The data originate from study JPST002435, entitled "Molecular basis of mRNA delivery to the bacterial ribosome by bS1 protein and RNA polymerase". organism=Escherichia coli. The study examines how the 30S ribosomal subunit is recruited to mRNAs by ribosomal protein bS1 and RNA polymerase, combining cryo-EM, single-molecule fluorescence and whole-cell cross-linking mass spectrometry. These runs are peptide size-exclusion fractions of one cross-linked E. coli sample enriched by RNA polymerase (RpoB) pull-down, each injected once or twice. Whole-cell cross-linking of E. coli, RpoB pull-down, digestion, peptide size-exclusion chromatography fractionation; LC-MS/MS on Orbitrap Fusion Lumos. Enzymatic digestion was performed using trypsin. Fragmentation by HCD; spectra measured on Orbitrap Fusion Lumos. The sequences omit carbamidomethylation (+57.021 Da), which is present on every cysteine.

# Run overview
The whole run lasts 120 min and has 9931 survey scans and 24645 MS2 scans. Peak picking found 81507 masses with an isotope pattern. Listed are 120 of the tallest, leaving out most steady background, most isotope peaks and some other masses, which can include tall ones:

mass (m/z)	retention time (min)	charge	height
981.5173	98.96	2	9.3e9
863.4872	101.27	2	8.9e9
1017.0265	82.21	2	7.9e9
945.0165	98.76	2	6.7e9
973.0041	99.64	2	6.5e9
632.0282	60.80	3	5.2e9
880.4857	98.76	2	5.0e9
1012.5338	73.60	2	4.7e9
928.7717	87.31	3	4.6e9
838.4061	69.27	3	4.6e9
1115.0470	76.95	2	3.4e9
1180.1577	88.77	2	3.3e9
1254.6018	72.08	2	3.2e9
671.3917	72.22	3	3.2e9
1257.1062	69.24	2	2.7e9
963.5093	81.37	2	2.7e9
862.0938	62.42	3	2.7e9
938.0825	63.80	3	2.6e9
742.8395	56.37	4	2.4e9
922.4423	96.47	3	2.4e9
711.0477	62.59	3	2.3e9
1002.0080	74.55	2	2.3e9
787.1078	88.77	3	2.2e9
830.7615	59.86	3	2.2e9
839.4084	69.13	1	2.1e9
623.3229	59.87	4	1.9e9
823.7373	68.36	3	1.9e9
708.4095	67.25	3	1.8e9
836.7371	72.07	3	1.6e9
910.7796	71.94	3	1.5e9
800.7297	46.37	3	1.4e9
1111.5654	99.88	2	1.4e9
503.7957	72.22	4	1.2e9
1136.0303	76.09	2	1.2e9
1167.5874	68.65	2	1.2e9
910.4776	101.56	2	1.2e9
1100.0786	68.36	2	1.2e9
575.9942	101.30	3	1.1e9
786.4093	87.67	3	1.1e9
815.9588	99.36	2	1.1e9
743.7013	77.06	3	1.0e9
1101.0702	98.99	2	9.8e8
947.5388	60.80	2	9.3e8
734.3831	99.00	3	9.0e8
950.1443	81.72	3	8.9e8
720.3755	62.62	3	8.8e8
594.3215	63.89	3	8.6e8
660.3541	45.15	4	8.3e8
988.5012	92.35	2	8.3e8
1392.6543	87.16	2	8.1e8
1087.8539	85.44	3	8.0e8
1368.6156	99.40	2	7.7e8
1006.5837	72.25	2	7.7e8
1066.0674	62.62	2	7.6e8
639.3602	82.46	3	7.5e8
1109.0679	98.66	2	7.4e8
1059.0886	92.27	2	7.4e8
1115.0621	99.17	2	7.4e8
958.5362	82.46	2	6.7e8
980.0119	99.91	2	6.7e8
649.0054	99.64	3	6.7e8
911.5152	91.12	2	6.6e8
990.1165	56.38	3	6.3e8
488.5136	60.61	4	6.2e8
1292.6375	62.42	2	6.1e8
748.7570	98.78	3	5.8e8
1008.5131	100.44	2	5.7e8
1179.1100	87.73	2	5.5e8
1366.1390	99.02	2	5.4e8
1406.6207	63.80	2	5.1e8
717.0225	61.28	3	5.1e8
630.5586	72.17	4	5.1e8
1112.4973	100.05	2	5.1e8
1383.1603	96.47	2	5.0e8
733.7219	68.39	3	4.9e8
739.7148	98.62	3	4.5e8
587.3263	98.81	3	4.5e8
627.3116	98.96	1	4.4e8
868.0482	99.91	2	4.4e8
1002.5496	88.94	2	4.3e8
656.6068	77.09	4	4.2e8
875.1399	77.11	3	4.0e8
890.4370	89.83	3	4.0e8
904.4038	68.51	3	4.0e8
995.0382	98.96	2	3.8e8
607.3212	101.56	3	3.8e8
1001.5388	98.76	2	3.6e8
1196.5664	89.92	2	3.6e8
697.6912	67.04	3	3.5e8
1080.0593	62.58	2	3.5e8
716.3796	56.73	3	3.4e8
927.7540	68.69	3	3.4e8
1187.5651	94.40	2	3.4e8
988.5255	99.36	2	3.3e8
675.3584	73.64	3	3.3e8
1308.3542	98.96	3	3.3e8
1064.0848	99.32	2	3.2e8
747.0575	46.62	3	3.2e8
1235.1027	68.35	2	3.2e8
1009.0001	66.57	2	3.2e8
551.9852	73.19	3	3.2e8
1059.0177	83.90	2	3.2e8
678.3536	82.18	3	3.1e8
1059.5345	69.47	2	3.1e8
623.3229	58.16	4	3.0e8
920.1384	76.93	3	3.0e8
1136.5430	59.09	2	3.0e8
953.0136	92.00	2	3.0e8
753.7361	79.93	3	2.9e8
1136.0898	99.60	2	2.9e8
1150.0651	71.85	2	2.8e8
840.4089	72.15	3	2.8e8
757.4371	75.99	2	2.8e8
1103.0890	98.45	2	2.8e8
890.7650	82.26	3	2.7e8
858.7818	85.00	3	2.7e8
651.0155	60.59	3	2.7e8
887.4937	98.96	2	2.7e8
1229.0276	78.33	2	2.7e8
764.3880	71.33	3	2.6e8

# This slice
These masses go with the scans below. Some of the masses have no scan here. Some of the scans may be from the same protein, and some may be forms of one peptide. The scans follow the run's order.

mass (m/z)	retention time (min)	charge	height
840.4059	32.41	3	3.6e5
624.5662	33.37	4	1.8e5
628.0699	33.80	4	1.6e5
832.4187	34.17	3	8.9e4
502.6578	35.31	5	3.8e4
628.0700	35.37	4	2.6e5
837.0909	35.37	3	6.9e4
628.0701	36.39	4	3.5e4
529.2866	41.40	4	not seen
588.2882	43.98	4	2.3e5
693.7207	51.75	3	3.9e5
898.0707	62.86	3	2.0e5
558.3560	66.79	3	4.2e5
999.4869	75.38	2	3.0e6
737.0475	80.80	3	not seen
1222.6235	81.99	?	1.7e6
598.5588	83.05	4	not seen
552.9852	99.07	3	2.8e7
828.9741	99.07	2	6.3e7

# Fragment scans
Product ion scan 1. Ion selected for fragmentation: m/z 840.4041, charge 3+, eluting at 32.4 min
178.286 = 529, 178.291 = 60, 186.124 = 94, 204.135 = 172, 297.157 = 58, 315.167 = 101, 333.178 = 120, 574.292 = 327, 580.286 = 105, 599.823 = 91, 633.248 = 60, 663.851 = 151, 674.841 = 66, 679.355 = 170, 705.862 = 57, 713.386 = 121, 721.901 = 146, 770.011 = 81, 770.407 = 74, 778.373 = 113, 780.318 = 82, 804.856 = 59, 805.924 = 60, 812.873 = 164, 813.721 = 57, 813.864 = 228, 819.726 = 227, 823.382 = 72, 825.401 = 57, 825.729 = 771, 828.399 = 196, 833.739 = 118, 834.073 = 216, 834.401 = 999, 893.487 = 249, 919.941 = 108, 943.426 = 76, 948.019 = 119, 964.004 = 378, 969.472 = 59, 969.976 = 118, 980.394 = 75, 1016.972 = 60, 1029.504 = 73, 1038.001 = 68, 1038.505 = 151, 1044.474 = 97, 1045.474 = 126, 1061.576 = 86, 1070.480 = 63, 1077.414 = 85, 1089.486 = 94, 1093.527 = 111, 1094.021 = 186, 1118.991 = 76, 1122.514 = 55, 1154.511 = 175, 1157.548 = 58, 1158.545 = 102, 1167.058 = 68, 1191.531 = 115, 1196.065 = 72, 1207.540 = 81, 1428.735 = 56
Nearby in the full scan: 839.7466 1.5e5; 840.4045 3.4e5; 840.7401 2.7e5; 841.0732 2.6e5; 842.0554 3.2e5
Best hit: no confident match

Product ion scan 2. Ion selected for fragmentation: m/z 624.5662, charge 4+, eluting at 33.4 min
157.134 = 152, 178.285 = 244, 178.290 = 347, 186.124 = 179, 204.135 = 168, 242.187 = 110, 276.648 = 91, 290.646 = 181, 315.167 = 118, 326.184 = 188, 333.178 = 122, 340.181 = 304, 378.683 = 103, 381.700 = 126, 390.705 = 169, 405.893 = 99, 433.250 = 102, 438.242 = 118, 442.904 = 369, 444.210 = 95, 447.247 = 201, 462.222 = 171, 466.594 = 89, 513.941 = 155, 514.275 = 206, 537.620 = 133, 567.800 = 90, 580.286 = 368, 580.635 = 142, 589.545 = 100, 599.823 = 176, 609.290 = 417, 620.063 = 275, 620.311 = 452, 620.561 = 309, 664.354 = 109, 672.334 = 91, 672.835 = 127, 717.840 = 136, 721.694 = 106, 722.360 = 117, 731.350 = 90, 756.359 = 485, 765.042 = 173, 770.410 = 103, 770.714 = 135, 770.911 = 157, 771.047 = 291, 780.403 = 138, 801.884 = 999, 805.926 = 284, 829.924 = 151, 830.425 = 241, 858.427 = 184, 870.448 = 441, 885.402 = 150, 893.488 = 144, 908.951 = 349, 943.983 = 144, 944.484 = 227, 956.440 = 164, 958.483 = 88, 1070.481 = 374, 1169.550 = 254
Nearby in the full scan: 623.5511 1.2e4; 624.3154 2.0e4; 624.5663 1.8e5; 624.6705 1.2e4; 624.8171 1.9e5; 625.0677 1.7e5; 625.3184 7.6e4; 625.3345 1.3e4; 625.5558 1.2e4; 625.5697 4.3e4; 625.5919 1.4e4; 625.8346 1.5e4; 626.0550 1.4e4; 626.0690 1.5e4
Best hit: GKEQHVTIPAHQVNAEFFEEGK - 99%
What each peak is:
m/z 801.88: y14^2
m/z 756.36: y6
m/z 620.31: prec-NH3^4
m/z 870.45: b16^2
m/z 609.29: y5
m/z 1070.48: y9
m/z 442.90: b12^3
m/z 580.29: b5
m/z 908.95: y16^2
m/z 620.56: prec-NH3^4 M+1
m/z 340.18: b6^2
m/z 771.05: y20^3 M+1
m/z 805.93: b15^2
m/z 620.06: prec-H2O^4
m/z 1169.55: y10
m/z 944.48: b17^2 M+1
m/z 514.28: b14^3 M+1
m/z 447.25: b8^2
m/z 858.43: y15^2
m/z 290.65: b5^2
m/z 186.12: b2
m/z 599.82: b11^2
m/z 462.22: y4
m/z 390.71: b7^2
m/z 204.14: y2
m/z 956.44: y8
m/z 770.91: b14^2 M+1
m/z 513.94: b14^3
m/z 885.40: y7
m/z 893.49: b8
m/z 943.98: b17^2
m/z 580.64: b16^3
m/z 780.40: b7
m/z 717.84: y12^2
m/z 770.71: y20^3
m/z 537.62: b15^3
m/z 381.70: b7-H2O^2
m/z 333.18: y3
m/z 438.24: b8-H2O^2
m/z 315.17: b3
m/z 721.69: b19^3
m/z 378.68: y6^2
m/z 770.41: b14^2
m/z 444.21: y4-H2O
m/z 958.48: y17^2

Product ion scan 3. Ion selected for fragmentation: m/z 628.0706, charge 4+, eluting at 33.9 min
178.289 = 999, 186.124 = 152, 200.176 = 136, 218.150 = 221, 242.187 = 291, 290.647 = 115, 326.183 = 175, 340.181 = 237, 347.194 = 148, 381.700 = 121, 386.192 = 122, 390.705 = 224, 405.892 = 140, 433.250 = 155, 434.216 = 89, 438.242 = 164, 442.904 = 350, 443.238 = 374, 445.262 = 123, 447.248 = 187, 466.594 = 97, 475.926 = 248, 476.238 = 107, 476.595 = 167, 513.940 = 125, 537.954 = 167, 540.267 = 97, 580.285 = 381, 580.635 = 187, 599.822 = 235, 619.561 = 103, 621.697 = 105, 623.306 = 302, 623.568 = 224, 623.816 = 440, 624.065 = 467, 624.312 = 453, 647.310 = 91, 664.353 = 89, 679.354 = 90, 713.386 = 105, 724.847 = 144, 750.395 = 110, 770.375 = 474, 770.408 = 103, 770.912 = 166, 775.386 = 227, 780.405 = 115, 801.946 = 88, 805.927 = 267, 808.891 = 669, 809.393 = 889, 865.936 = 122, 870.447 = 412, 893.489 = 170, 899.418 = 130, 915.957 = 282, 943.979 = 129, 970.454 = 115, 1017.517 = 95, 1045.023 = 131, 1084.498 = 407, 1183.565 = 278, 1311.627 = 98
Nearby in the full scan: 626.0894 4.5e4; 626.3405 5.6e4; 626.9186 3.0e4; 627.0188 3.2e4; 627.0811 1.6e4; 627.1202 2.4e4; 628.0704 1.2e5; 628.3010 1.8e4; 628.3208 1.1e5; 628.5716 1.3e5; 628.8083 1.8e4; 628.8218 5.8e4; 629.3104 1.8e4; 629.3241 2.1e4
Against scan 2, this peptide measures about 14.02 Da heavier. Recurring here: scan 2's b11^2, b12^3, b14^2, b14^3, b15^2, b16^2, b16^3 and b17^2. Shifted by that mass: that scan's y3 to 347.19, y4 to 476.24, y5 to 623.31, y6 to 770.38, y7 to 899.42.
Best hit: GKEQHVTIPAHQVNAEFFEE(me)GK - 60%; or GKEQHVTIPAHQVNAEFFEEGK(me) - 10%
Localization is not certain.
What each peak is (top candidate):
m/z 809.39: y14^2 M+1
m/z 808.89: y14^2
m/z 770.38: y6
m/z 624.07: prec-NH3^4 M+1
m/z 624.31: prec-NH3^4 M+2
m/z 623.82: prec-NH3^4
m/z 870.45: b16^2
m/z 1084.50: y9
m/z 580.29: b5
m/z 443.24: b12^3 M+1
m/z 442.90: b12^3
m/z 623.31: y5
m/z 915.96: y16^2
m/z 1183.57: y10
m/z 805.93: b15^2
m/z 475.93: b13^3
m/z 340.18: b6^2
m/z 599.82: b11^2
m/z 775.39: y20^3
m/z 390.71: b7^2
m/z 623.57: prec-H2O^4
m/z 580.64: b16^3
m/z 447.25: b8^2
m/z 893.49: b8
m/z 770.91: b14^2 M+1
m/z 438.24: b8-H2O^2
m/z 186.12: b2
m/z 347.19: y3
m/z 724.85: y12^2
m/z 899.42: y7
m/z 943.98: b17^2
m/z 513.94: b14^3
m/z 381.70: b7-H2O^2
m/z 290.65: b5^2
m/z 780.41: b7
m/z 970.45: y8
m/z 476.24: y4
m/z 713.39: b13^2
m/z 770.41: b14^2
m/z 1311.63: y11
m/z 1017.52: b18^2
m/z 647.31: y11-H2O^2
m/z 679.35: b6
m/z 434.22: internal PAHQ

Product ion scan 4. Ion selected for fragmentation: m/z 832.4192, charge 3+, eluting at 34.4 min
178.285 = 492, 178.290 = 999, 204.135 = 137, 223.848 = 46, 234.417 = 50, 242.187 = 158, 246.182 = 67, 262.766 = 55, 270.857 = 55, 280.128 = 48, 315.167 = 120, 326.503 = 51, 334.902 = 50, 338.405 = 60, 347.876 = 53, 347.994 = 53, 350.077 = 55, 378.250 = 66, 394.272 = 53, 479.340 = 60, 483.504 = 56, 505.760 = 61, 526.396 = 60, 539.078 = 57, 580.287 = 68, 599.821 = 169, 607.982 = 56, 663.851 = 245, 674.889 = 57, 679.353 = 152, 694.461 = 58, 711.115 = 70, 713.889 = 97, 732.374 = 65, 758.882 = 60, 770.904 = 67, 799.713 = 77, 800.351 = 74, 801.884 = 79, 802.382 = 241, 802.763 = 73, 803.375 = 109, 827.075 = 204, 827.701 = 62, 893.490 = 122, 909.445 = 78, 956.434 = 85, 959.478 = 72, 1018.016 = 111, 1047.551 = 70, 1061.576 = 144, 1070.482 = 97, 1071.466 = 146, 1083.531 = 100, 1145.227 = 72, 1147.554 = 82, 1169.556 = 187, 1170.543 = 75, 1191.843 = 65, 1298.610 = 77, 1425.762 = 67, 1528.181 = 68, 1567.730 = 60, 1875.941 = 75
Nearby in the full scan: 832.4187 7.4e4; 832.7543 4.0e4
Same neutral mass as scan 2, in a different charge state. The peaks in common include that scan's b5, b8, b11^2, y2, y8, y9, y10 and y14^2.
Best hit: GKEQHVTIPAHQVNAEFFEEGK - 90%
What each peak is:
m/z 663.85: b12^2
m/z 1169.56: y10
m/z 599.82: b11^2
m/z 679.35: b6
m/z 1061.58: b10
m/z 204.14: y2
m/z 893.49: b8
m/z 315.17: b3
m/z 1018.02: y18-H2O^2
m/z 1070.48: y9
m/z 956.43: y8
m/z 801.88: y14^2
m/z 580.29: b5
m/z 1425.76: b13

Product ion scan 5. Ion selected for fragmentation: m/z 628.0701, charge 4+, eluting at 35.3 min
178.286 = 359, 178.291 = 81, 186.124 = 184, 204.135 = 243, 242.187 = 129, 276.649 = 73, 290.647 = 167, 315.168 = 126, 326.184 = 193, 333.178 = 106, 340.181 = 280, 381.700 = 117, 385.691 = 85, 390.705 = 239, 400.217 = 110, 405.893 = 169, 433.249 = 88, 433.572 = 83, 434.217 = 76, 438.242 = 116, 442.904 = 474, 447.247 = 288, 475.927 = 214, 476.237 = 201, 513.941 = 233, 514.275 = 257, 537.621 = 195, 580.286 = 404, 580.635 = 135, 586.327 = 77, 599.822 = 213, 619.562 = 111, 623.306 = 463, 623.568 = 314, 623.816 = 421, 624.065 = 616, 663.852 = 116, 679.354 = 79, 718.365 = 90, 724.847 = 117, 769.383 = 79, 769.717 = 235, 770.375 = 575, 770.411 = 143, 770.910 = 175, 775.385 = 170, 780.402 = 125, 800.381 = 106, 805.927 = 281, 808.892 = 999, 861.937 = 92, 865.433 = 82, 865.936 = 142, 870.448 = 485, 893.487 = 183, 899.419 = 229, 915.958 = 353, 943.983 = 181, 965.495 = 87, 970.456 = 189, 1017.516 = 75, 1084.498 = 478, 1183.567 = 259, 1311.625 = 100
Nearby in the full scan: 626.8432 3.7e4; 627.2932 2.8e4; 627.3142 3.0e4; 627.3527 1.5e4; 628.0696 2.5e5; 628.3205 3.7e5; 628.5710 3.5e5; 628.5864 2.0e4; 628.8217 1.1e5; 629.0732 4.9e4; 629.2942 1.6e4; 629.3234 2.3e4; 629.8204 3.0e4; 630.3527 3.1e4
Compared with scan 4, this peptide measures about 14.02 Da heavier. Shared peaks include that scan's b3, b5, b6, b8, b11^2, b12^2 and y2. Moved by the same mass, divided by the ion's charge: that scan's y8 to 970.46, y9 to 1084.50, y10 to 1183.57, y14^2 to 808.89.
Best hit: GKEQHVTIPAHQVNAEFFE(me)EGK - 85%; or GKEQHVTIPAHQVNAEFFEE(me)GK - 5%
Localization is not certain.
What each peak is (top candidate):
m/z 808.89: y14^2
m/z 624.07: prec-NH3^4 M+1
m/z 770.38: y6
m/z 870.45: b16^2
m/z 1084.50: y9
m/z 442.90: b12^3
m/z 623.31: y5
m/z 623.82: prec-NH3^4
m/z 580.29: b5
m/z 915.96: y16^2
m/z 623.57: prec-H2O^4
m/z 447.25: b8^2
m/z 805.93: b15^2
m/z 340.18: b6^2
m/z 1183.57: y10
m/z 514.28: b14^3 M+1
m/z 204.14: y2
m/z 390.71: b7^2
m/z 513.94: b14^3
m/z 899.42: y7
m/z 475.93: b13^3
m/z 599.82: b11^2
m/z 476.24: y4
m/z 537.62: b15^3
m/z 970.46: y8
m/z 186.12: b2
m/z 893.49: b8
m/z 943.98: b17^2
m/z 770.91: b14^2 M+1
m/z 775.39: y20^3
m/z 290.65: b5^2
m/z 770.41: b14^2
m/z 865.94: y15^2 M+1
m/z 580.64: b16^3
m/z 315.17: b3
m/z 780.40: b7
m/z 381.70: b7-H2O^2
m/z 724.85: y12^2
m/z 438.24: b8-H2O^2
m/z 663.85: b12^2
m/z 400.22: b11^3
m/z 800.38: y14-NH3^2
m/z 333.18: y3
m/z 1311.63: y11
m/z 861.94: b16-NH3^2
m/z 965.50: y17^2
m/z 385.69: y6^2
m/z 865.43: y15^2
m/z 769.38: b20^3
m/z 679.35: b6
m/z 434.22: internal PAHQ
m/z 1017.52: b18^2

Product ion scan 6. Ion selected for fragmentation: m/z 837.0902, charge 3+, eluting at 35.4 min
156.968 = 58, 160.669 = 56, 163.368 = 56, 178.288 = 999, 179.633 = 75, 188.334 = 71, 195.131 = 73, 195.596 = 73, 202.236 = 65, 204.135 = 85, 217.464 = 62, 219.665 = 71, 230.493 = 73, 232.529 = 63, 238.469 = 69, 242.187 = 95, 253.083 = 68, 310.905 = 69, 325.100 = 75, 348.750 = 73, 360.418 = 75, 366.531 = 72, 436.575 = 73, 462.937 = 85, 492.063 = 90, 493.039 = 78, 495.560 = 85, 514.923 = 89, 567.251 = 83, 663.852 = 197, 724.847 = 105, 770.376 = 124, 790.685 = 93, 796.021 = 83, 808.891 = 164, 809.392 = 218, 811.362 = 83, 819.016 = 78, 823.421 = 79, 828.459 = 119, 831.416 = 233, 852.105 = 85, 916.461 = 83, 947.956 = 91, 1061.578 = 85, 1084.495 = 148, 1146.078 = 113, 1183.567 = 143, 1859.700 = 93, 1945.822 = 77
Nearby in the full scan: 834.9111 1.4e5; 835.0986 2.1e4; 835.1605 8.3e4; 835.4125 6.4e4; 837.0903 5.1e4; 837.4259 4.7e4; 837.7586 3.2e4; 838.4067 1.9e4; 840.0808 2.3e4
Best hit: GKEQHVTIPAHQVNAEFFE(me)EGK - 20%; or GKEQHVTIPAHQVNAEFFEE(me)GK - 20%
Localization is not certain.
What each peak is (top candidate):
m/z 831.42: prec-NH3^3
m/z 809.39: y14^2 M+1
m/z 663.85: b12^2
m/z 808.89: y14^2
m/z 1084.50: y9
m/z 1183.57: y10
m/z 770.38: y6
m/z 724.85: y12^2
m/z 204.14: y2
m/z 1061.58: b10
m/z 567.25: internal EFFE(me)

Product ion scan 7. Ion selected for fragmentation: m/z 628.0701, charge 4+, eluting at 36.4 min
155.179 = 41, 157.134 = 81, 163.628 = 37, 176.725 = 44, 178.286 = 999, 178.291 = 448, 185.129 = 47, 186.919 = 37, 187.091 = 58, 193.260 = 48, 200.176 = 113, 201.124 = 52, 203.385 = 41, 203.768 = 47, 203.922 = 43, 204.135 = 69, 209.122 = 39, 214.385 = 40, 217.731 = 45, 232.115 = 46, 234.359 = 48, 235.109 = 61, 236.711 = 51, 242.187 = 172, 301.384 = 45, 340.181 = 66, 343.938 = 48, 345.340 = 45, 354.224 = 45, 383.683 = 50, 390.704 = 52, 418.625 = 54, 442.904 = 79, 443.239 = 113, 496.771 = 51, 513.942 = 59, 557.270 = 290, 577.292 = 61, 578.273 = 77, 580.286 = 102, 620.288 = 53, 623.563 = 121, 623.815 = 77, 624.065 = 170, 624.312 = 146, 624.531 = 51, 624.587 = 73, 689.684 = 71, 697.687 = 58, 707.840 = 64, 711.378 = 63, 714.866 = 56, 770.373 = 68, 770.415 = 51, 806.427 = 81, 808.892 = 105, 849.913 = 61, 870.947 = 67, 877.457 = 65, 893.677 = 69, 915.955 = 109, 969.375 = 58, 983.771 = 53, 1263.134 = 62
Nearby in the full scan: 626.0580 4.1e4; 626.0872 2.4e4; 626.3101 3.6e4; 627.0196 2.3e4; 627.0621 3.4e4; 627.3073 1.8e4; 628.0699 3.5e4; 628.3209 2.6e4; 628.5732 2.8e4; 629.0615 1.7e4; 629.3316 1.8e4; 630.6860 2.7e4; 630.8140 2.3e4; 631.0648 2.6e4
Best hit: GKEQHVTIPAHQVNAEFFE(me)EGK - 15%; or GKEQHVTIPAHQVNAEFFEE(me)GK - 15%; or GKEQHVTIPAHQVNAE(me)FFEEGK - 5%
Localization is not certain.
What each peak is (top candidate):
m/z 624.07: prec-NH3^4 M+1
m/z 624.31: prec-NH3^4 M+2
m/z 623.56: prec-H2O^4
m/z 443.24: b12^3 M+1
m/z 915.96: y16^2
m/z 808.89: y14^2
m/z 580.29: b5
m/z 442.90: b12^3
m/z 623.82: prec-NH3^4
m/z 689.68: y18^3
m/z 204.14: y2
m/z 770.37: y6
m/z 340.18: b6^2
m/z 577.29: y15^3
m/z 513.94: b14^3
m/z 390.70: b7^2
m/z 770.42: b14^2

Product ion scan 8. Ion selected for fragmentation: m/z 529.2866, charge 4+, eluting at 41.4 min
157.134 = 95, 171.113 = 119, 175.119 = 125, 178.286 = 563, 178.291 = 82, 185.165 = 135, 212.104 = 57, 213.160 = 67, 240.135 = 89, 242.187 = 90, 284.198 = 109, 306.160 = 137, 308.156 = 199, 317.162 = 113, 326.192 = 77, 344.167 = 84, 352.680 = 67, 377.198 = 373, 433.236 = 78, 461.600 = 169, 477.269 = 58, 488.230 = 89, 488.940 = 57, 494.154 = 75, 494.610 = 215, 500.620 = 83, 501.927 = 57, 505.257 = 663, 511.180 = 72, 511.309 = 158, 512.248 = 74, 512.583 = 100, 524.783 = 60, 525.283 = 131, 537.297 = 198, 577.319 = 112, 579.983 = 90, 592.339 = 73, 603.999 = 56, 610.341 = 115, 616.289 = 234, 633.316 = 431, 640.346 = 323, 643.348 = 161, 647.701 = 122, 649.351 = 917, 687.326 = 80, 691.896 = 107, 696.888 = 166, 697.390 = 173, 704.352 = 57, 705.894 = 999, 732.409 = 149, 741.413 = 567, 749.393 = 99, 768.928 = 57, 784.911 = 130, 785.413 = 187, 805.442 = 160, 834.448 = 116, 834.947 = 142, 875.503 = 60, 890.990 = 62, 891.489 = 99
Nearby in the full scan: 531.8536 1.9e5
Best hit: EKVVEHPHILDIAQQAMR - 90%
What each peak is:
m/z 705.89: b12^2
m/z 649.35: b11^2
m/z 505.26: y4
m/z 741.41: b13^2
m/z 633.32: y5
m/z 377.20: y3
m/z 640.35: b11-H2O^2
m/z 616.29: y5-NH3
m/z 494.61: b13^3
m/z 537.30: b14^3
m/z 805.44: b14^2
m/z 732.41: b13-H2O^2
m/z 306.16: y2
m/z 175.12: y1
m/z 317.16: y5^2
m/z 579.98: b15^3
m/z 240.14: b2-H2O
m/z 488.23: y4-NH3
m/z 344.17: y6-NH3^2
m/z 687.33: y6-NH3
m/z 433.24: b11^3
m/z 352.68: y6^2
m/z 524.78: prec-H2O^4
m/z 704.35: y6

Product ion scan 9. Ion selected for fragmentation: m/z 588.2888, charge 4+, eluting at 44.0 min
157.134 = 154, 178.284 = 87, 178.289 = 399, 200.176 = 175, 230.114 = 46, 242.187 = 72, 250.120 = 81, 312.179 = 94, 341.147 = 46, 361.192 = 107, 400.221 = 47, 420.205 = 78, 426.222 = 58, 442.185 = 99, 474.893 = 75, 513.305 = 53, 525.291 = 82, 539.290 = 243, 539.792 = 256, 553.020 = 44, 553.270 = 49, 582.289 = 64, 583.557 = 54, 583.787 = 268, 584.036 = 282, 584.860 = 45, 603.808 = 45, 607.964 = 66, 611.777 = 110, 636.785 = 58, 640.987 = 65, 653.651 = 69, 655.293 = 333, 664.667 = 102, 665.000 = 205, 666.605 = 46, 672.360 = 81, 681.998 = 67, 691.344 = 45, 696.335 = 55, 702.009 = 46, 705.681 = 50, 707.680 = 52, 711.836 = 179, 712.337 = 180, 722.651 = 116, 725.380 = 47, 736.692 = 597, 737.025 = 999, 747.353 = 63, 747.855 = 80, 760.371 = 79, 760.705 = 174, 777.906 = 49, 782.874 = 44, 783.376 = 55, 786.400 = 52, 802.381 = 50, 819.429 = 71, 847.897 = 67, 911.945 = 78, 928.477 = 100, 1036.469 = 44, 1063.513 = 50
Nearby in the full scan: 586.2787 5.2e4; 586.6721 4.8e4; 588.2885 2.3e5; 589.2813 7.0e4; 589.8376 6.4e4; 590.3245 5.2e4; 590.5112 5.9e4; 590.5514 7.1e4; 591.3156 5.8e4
Best hit: AASEAVKD(me)AALSCDQFFVNHR - 50%; or AASE(me)AVKDAALSCDQFFVNHR - 25%; or AASEAVK(me)DAALSCDQFFVNHR - 15%
Localization is not certain.
What each peak is (top candidate):
m/z 737.03: y19^3 M+1
m/z 736.69: y19^3
m/z 655.29: y10^2
m/z 584.04: prec-NH3^4
m/z 583.79: prec-H2O^4
m/z 665.00: y17^3 M+1
m/z 712.34: y11^2 M+1
m/z 711.84: y11^2
m/z 760.71: y20^3 M+1
m/z 611.78: y9^2
m/z 361.19: internal FVN
m/z 664.67: y17^3
m/z 928.48: b10
m/z 312.18: y2
m/z 525.29: y4
m/z 672.36: y5
m/z 747.86: y12^2 M+1
m/z 760.37: y20^3
m/z 474.89: y11^3
m/z 819.43: y6
m/z 607.96: y15^3
m/z 640.99: y16^3
m/z 747.35: y12^2
m/z 426.22: y3
m/z 783.38: y13^2 M+1
m/z 707.68: y18^3
m/z 786.40: b8
m/z 400.22: internal KD(me)AA
m/z 230.11: b3
m/z 341.15: b4-H2O
m/z 782.87: y13^2

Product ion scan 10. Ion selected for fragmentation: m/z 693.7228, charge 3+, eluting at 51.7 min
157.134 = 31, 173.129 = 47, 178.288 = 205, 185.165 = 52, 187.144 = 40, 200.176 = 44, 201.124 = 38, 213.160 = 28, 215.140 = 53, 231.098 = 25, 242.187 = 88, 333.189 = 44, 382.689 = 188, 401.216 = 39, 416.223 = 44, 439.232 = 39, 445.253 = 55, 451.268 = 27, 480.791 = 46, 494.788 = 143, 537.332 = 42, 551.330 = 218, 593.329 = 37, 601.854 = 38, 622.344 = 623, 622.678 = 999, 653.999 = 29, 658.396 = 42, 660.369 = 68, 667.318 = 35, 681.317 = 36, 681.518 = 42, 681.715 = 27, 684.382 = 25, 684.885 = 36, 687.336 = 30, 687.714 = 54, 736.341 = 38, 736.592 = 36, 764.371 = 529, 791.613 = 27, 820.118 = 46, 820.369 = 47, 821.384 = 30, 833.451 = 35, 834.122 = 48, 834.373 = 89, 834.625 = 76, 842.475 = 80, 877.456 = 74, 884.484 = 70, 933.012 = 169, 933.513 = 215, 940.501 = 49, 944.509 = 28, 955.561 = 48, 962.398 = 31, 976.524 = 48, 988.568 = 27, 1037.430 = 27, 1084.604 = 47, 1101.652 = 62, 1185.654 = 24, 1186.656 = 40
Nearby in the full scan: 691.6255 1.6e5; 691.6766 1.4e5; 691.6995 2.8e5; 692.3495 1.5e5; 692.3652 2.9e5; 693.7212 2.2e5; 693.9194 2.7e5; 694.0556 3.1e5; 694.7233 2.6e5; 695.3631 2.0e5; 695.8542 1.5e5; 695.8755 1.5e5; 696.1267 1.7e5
Best hit: LTPPAGKPMPIVIPSYNGAR - 90%
What each peak is:
m/z 622.68: y18^3 M+1
m/z 622.34: y18^3
m/z 764.37: y7
m/z 933.51: y18^2 M+1
m/z 382.69: y7^2
m/z 933.01: y18^2
m/z 877.46: y8
m/z 884.48: y17^2
m/z 687.71: prec-H2O^3
m/z 215.14: b2
m/z 976.52: y9
m/z 658.40: b13^2
m/z 187.14: a2
m/z 1186.66: y11
m/z 439.23: y8^2
m/z 601.85: b12^2
m/z 667.32: y6
m/z 944.51: b19-NH3^2
m/z 451.27: internal PPAGK

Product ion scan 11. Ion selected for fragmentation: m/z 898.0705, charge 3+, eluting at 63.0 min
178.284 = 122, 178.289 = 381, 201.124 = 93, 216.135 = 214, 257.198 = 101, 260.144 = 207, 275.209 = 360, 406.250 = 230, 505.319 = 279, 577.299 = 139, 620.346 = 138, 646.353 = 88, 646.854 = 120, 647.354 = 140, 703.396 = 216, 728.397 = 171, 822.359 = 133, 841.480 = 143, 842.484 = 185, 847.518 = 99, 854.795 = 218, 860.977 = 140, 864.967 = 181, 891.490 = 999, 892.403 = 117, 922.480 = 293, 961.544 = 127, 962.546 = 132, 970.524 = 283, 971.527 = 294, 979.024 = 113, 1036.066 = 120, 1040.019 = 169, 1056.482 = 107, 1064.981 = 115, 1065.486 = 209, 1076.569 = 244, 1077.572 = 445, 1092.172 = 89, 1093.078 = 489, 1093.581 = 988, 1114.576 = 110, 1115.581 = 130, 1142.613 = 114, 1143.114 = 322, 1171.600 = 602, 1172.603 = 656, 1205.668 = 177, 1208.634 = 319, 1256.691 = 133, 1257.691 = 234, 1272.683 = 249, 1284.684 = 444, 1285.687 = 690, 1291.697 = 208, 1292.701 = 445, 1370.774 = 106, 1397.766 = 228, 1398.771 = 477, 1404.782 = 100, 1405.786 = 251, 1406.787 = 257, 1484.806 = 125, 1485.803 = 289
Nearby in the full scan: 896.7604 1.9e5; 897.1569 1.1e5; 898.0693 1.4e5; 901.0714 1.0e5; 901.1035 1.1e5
Best hit: IHAEVPADESPEMTEGYEGFYHLA - 45%
What each peak is:
m/z 647.35: b6
m/z 822.36: y14^2
m/z 892.40: prec-NH3^3
m/z 1056.48: y9

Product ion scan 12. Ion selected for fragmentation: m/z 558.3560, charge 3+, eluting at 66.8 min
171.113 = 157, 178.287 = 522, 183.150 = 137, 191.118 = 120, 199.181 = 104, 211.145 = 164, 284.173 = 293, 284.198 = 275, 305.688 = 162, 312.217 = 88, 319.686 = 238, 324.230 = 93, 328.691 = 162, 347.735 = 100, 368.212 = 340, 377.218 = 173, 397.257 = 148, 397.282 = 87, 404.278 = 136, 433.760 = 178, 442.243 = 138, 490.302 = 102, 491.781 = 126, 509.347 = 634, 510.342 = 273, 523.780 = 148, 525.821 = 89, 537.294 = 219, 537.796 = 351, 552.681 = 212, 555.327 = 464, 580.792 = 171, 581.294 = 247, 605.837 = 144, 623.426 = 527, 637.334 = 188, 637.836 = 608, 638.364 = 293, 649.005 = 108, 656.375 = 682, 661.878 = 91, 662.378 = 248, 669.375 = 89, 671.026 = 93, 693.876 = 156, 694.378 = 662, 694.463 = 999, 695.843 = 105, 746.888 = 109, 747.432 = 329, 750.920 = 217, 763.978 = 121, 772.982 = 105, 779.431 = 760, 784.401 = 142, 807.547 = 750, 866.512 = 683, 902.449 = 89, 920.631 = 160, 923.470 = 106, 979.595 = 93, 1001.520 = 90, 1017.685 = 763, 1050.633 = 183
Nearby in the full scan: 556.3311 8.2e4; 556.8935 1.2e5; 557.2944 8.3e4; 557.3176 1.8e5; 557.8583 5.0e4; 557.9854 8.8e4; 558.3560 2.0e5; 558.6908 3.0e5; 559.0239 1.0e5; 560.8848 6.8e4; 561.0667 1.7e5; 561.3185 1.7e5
Best hit: KQANLTPLLAILLHK - 99%
What each peak is:
m/z 694.46: y6
m/z 1017.69: y9
m/z 807.55: y7
m/z 866.51: b8
m/z 656.38: b6
m/z 509.35: y9^2
m/z 623.43: y5
m/z 555.33: b5
m/z 368.21: b7-H2O^2
m/z 284.17: y2
m/z 638.36: b6-H2O
m/z 510.34: y4
m/z 319.69: b6-H2O^2
m/z 552.68: prec-NH3^3
m/z 1050.63: b10
m/z 433.76: b8^2
m/z 377.22: b7^2
m/z 211.15: internal PL
m/z 328.69: b6^2
m/z 920.63: y8
m/z 397.26: y3
m/z 442.24: b4
m/z 183.15: internal PL-CO
m/z 404.28: y7^2
m/z 763.98: b14^2
m/z 772.98: y14^2
m/z 490.30: b9^2
m/z 347.74: y6^2
m/z 324.23: internal PLL
m/z 979.60: b9
m/z 525.82: b10^2
m/z 312.22: y5^2

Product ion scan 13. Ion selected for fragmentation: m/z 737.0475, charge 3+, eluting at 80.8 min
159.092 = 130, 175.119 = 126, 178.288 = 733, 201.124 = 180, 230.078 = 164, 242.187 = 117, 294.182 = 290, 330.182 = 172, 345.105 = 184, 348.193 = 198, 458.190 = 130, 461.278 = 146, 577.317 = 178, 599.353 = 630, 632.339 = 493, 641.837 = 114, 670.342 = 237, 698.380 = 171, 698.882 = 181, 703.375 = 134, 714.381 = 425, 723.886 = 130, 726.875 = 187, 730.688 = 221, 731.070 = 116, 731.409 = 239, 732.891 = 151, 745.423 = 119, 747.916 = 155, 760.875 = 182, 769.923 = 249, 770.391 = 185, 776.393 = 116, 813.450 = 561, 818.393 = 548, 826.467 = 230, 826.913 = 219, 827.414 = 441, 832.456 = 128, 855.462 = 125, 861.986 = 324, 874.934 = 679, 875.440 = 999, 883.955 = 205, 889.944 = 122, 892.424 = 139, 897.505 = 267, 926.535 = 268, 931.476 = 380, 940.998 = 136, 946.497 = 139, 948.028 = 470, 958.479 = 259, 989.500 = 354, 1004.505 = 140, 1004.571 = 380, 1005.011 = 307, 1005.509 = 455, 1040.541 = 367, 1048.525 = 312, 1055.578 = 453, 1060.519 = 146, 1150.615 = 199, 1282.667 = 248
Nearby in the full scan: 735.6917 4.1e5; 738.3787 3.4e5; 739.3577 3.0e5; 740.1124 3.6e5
Best hit: ISFLIDADGKIEHVFDDFK - 99%
What each peak is:
m/z 875.44: y15^2 M+1
m/z 874.93: y15^2
m/z 818.39: y14^2
m/z 1005.51: y17^2 M+1
m/z 931.48: y16^2
m/z 1048.53: y18^2
m/z 1005.01: y17^2
m/z 294.18: y2
m/z 958.48: b17^2
m/z 769.92: b14^2
m/z 670.34: y17^3
m/z 348.19: b3
m/z 760.88: y13^2
m/z 201.12: b2
m/z 330.18: b3-H2O
m/z 461.28: b4
Likely interfering peptide: VAASQGVELGAGIEIVDPEVVR (3+), giving y1 175.12, y5 599.35, y6 714.38, y7 813.45, b9 855.46, y8 926.54, b12 1040.54, y9 1055.58, b14 1282.67

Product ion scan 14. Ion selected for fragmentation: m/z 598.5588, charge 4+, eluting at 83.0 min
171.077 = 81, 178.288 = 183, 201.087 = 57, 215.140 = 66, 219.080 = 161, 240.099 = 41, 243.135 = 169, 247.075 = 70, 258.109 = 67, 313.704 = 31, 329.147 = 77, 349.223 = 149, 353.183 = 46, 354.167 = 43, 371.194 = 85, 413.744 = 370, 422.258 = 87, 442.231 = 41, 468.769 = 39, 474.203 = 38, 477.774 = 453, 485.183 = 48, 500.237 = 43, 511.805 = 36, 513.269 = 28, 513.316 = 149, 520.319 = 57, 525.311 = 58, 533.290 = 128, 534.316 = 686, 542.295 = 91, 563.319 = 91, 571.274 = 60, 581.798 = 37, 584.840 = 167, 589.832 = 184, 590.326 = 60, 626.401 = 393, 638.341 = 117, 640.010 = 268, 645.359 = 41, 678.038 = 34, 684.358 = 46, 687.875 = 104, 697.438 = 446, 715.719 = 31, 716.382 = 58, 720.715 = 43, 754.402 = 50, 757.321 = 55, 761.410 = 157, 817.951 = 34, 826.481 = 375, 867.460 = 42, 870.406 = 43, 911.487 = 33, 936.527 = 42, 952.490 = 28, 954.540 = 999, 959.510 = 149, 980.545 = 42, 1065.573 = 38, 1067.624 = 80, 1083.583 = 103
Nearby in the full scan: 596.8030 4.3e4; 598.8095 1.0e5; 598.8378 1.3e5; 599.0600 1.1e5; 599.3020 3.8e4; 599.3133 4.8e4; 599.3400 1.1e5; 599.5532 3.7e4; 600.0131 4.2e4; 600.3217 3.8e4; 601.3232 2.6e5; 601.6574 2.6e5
Best hit: none found

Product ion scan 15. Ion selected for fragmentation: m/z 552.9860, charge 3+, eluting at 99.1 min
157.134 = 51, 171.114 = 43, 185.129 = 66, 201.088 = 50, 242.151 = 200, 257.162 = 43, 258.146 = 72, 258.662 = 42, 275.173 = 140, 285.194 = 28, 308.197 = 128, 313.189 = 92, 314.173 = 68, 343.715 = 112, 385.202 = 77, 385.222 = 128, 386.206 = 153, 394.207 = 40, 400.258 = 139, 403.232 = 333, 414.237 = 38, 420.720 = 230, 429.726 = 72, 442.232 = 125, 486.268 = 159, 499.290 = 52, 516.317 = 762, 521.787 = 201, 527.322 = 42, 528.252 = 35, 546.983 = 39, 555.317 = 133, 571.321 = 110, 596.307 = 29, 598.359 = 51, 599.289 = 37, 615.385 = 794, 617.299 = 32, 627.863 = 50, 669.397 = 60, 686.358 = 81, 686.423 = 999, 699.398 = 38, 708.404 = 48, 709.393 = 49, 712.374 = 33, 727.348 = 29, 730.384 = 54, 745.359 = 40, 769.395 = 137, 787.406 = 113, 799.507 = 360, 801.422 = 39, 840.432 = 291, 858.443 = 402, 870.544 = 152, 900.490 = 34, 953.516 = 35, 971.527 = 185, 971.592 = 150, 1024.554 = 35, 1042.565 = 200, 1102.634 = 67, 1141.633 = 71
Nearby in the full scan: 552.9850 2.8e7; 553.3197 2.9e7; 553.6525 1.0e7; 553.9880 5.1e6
Best hit: AGIAEIMTALAVLQQK - 99%
What each peak is:
m/z 686.42: y6
m/z 615.39: y5
m/z 516.32: y4
m/z 858.44: b9
m/z 799.51: y7
m/z 403.23: y3
m/z 840.43: b9-H2O
m/z 242.15: b3
m/z 1042.57: b11
m/z 971.53: b10
m/z 386.21: y3-NH3
m/z 870.54: y8
m/z 971.59: y9
m/z 275.17: y2
m/z 400.26: y7^2
m/z 769.40: b8-H2O
m/z 555.32: b6
m/z 385.22: y3-H2O
m/z 308.20: y5^2
m/z 442.23: b5
m/z 787.41: b8
m/z 343.72: y6^2
m/z 313.19: b4
m/z 686.36: b7
m/z 258.15: y2-NH3
m/z 1141.63: b12
m/z 314.17: internal IAE
m/z 1102.63: y10
m/z 185.13: internal IA
m/z 669.40: y6-NH3
m/z 499.29: y4-NH3
m/z 598.36: y5-NH3
m/z 157.13: internal IA-CO
m/z 201.09: internal AE
m/z 708.40: y13^2
m/z 257.16: y2-H2O
m/z 171.11: internal GI
m/z 527.32: a6
m/z 258.66: y4^2
m/z 546.98: prec-H2O^3
m/z 699.40: y13-H2O^2
m/z 414.24: a5
m/z 953.52: b10-H2O
m/z 1024.55: b11-H2O
m/z 285.19: a4

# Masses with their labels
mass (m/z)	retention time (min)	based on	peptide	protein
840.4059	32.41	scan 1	no label	-
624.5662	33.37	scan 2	GKEQHVTIPAHQVNAEFFEEGK	glnA
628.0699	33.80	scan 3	GKEQHVTIPAHQVNAEFFEE(me)GK (uncertain)	glnA, if the peptide is right
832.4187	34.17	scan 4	GKEQHVTIPAHQVNAEFFEEGK	glnA
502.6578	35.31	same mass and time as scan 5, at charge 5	GKEQHVTIPAHQVNAEFFE(me)EGK (site uncertain)	glnA
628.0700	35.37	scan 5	GKEQHVTIPAHQVNAEFFE(me)EGK (site uncertain)	glnA
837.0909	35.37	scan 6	GKEQHVTIPAHQVNAEFFE(me)EGK (only a guess)	glnA, if the peptide is right
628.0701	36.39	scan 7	GKEQHVTIPAHQVNAEFFE(me)EGK (only a guess)	glnA, if the peptide is right
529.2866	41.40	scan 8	EKVVEHPHILDIAQQAMR	pepT
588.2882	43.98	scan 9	AASEAVKD(me)AALSCDQFFVNHR (site uncertain)	rpsB
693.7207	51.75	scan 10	LTPPAGKPMPIVIPSYNGAR	ybiB
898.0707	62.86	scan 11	IHAEVPADESPEMTEGYEGFYHLA (only a guess)	pepT, if the peptide is right
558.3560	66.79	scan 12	KQANLTPLLAILLHK	ybiB
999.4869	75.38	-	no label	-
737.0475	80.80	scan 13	ISFLIDADGKIEHVFDDFK	bcp
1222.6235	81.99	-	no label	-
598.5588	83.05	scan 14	no label	-
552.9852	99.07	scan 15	AGIAEIMTALAVLQQK	pepT
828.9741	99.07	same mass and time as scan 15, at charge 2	AGIAEIMTALAVLQQK	pepT

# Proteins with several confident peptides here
- Scans 8 and 15: 2 peptides of Peptidase T (pepT, P65804). These scans cover residues 143-158 and 324-341 of its 408 residues. Scan 11 may belong here too.
- Scans 10 and 12: 2 peptides of Uncharacterized protein YbiB (ybiB, P30177). These scans cover residues 73-107 of its 320 residues.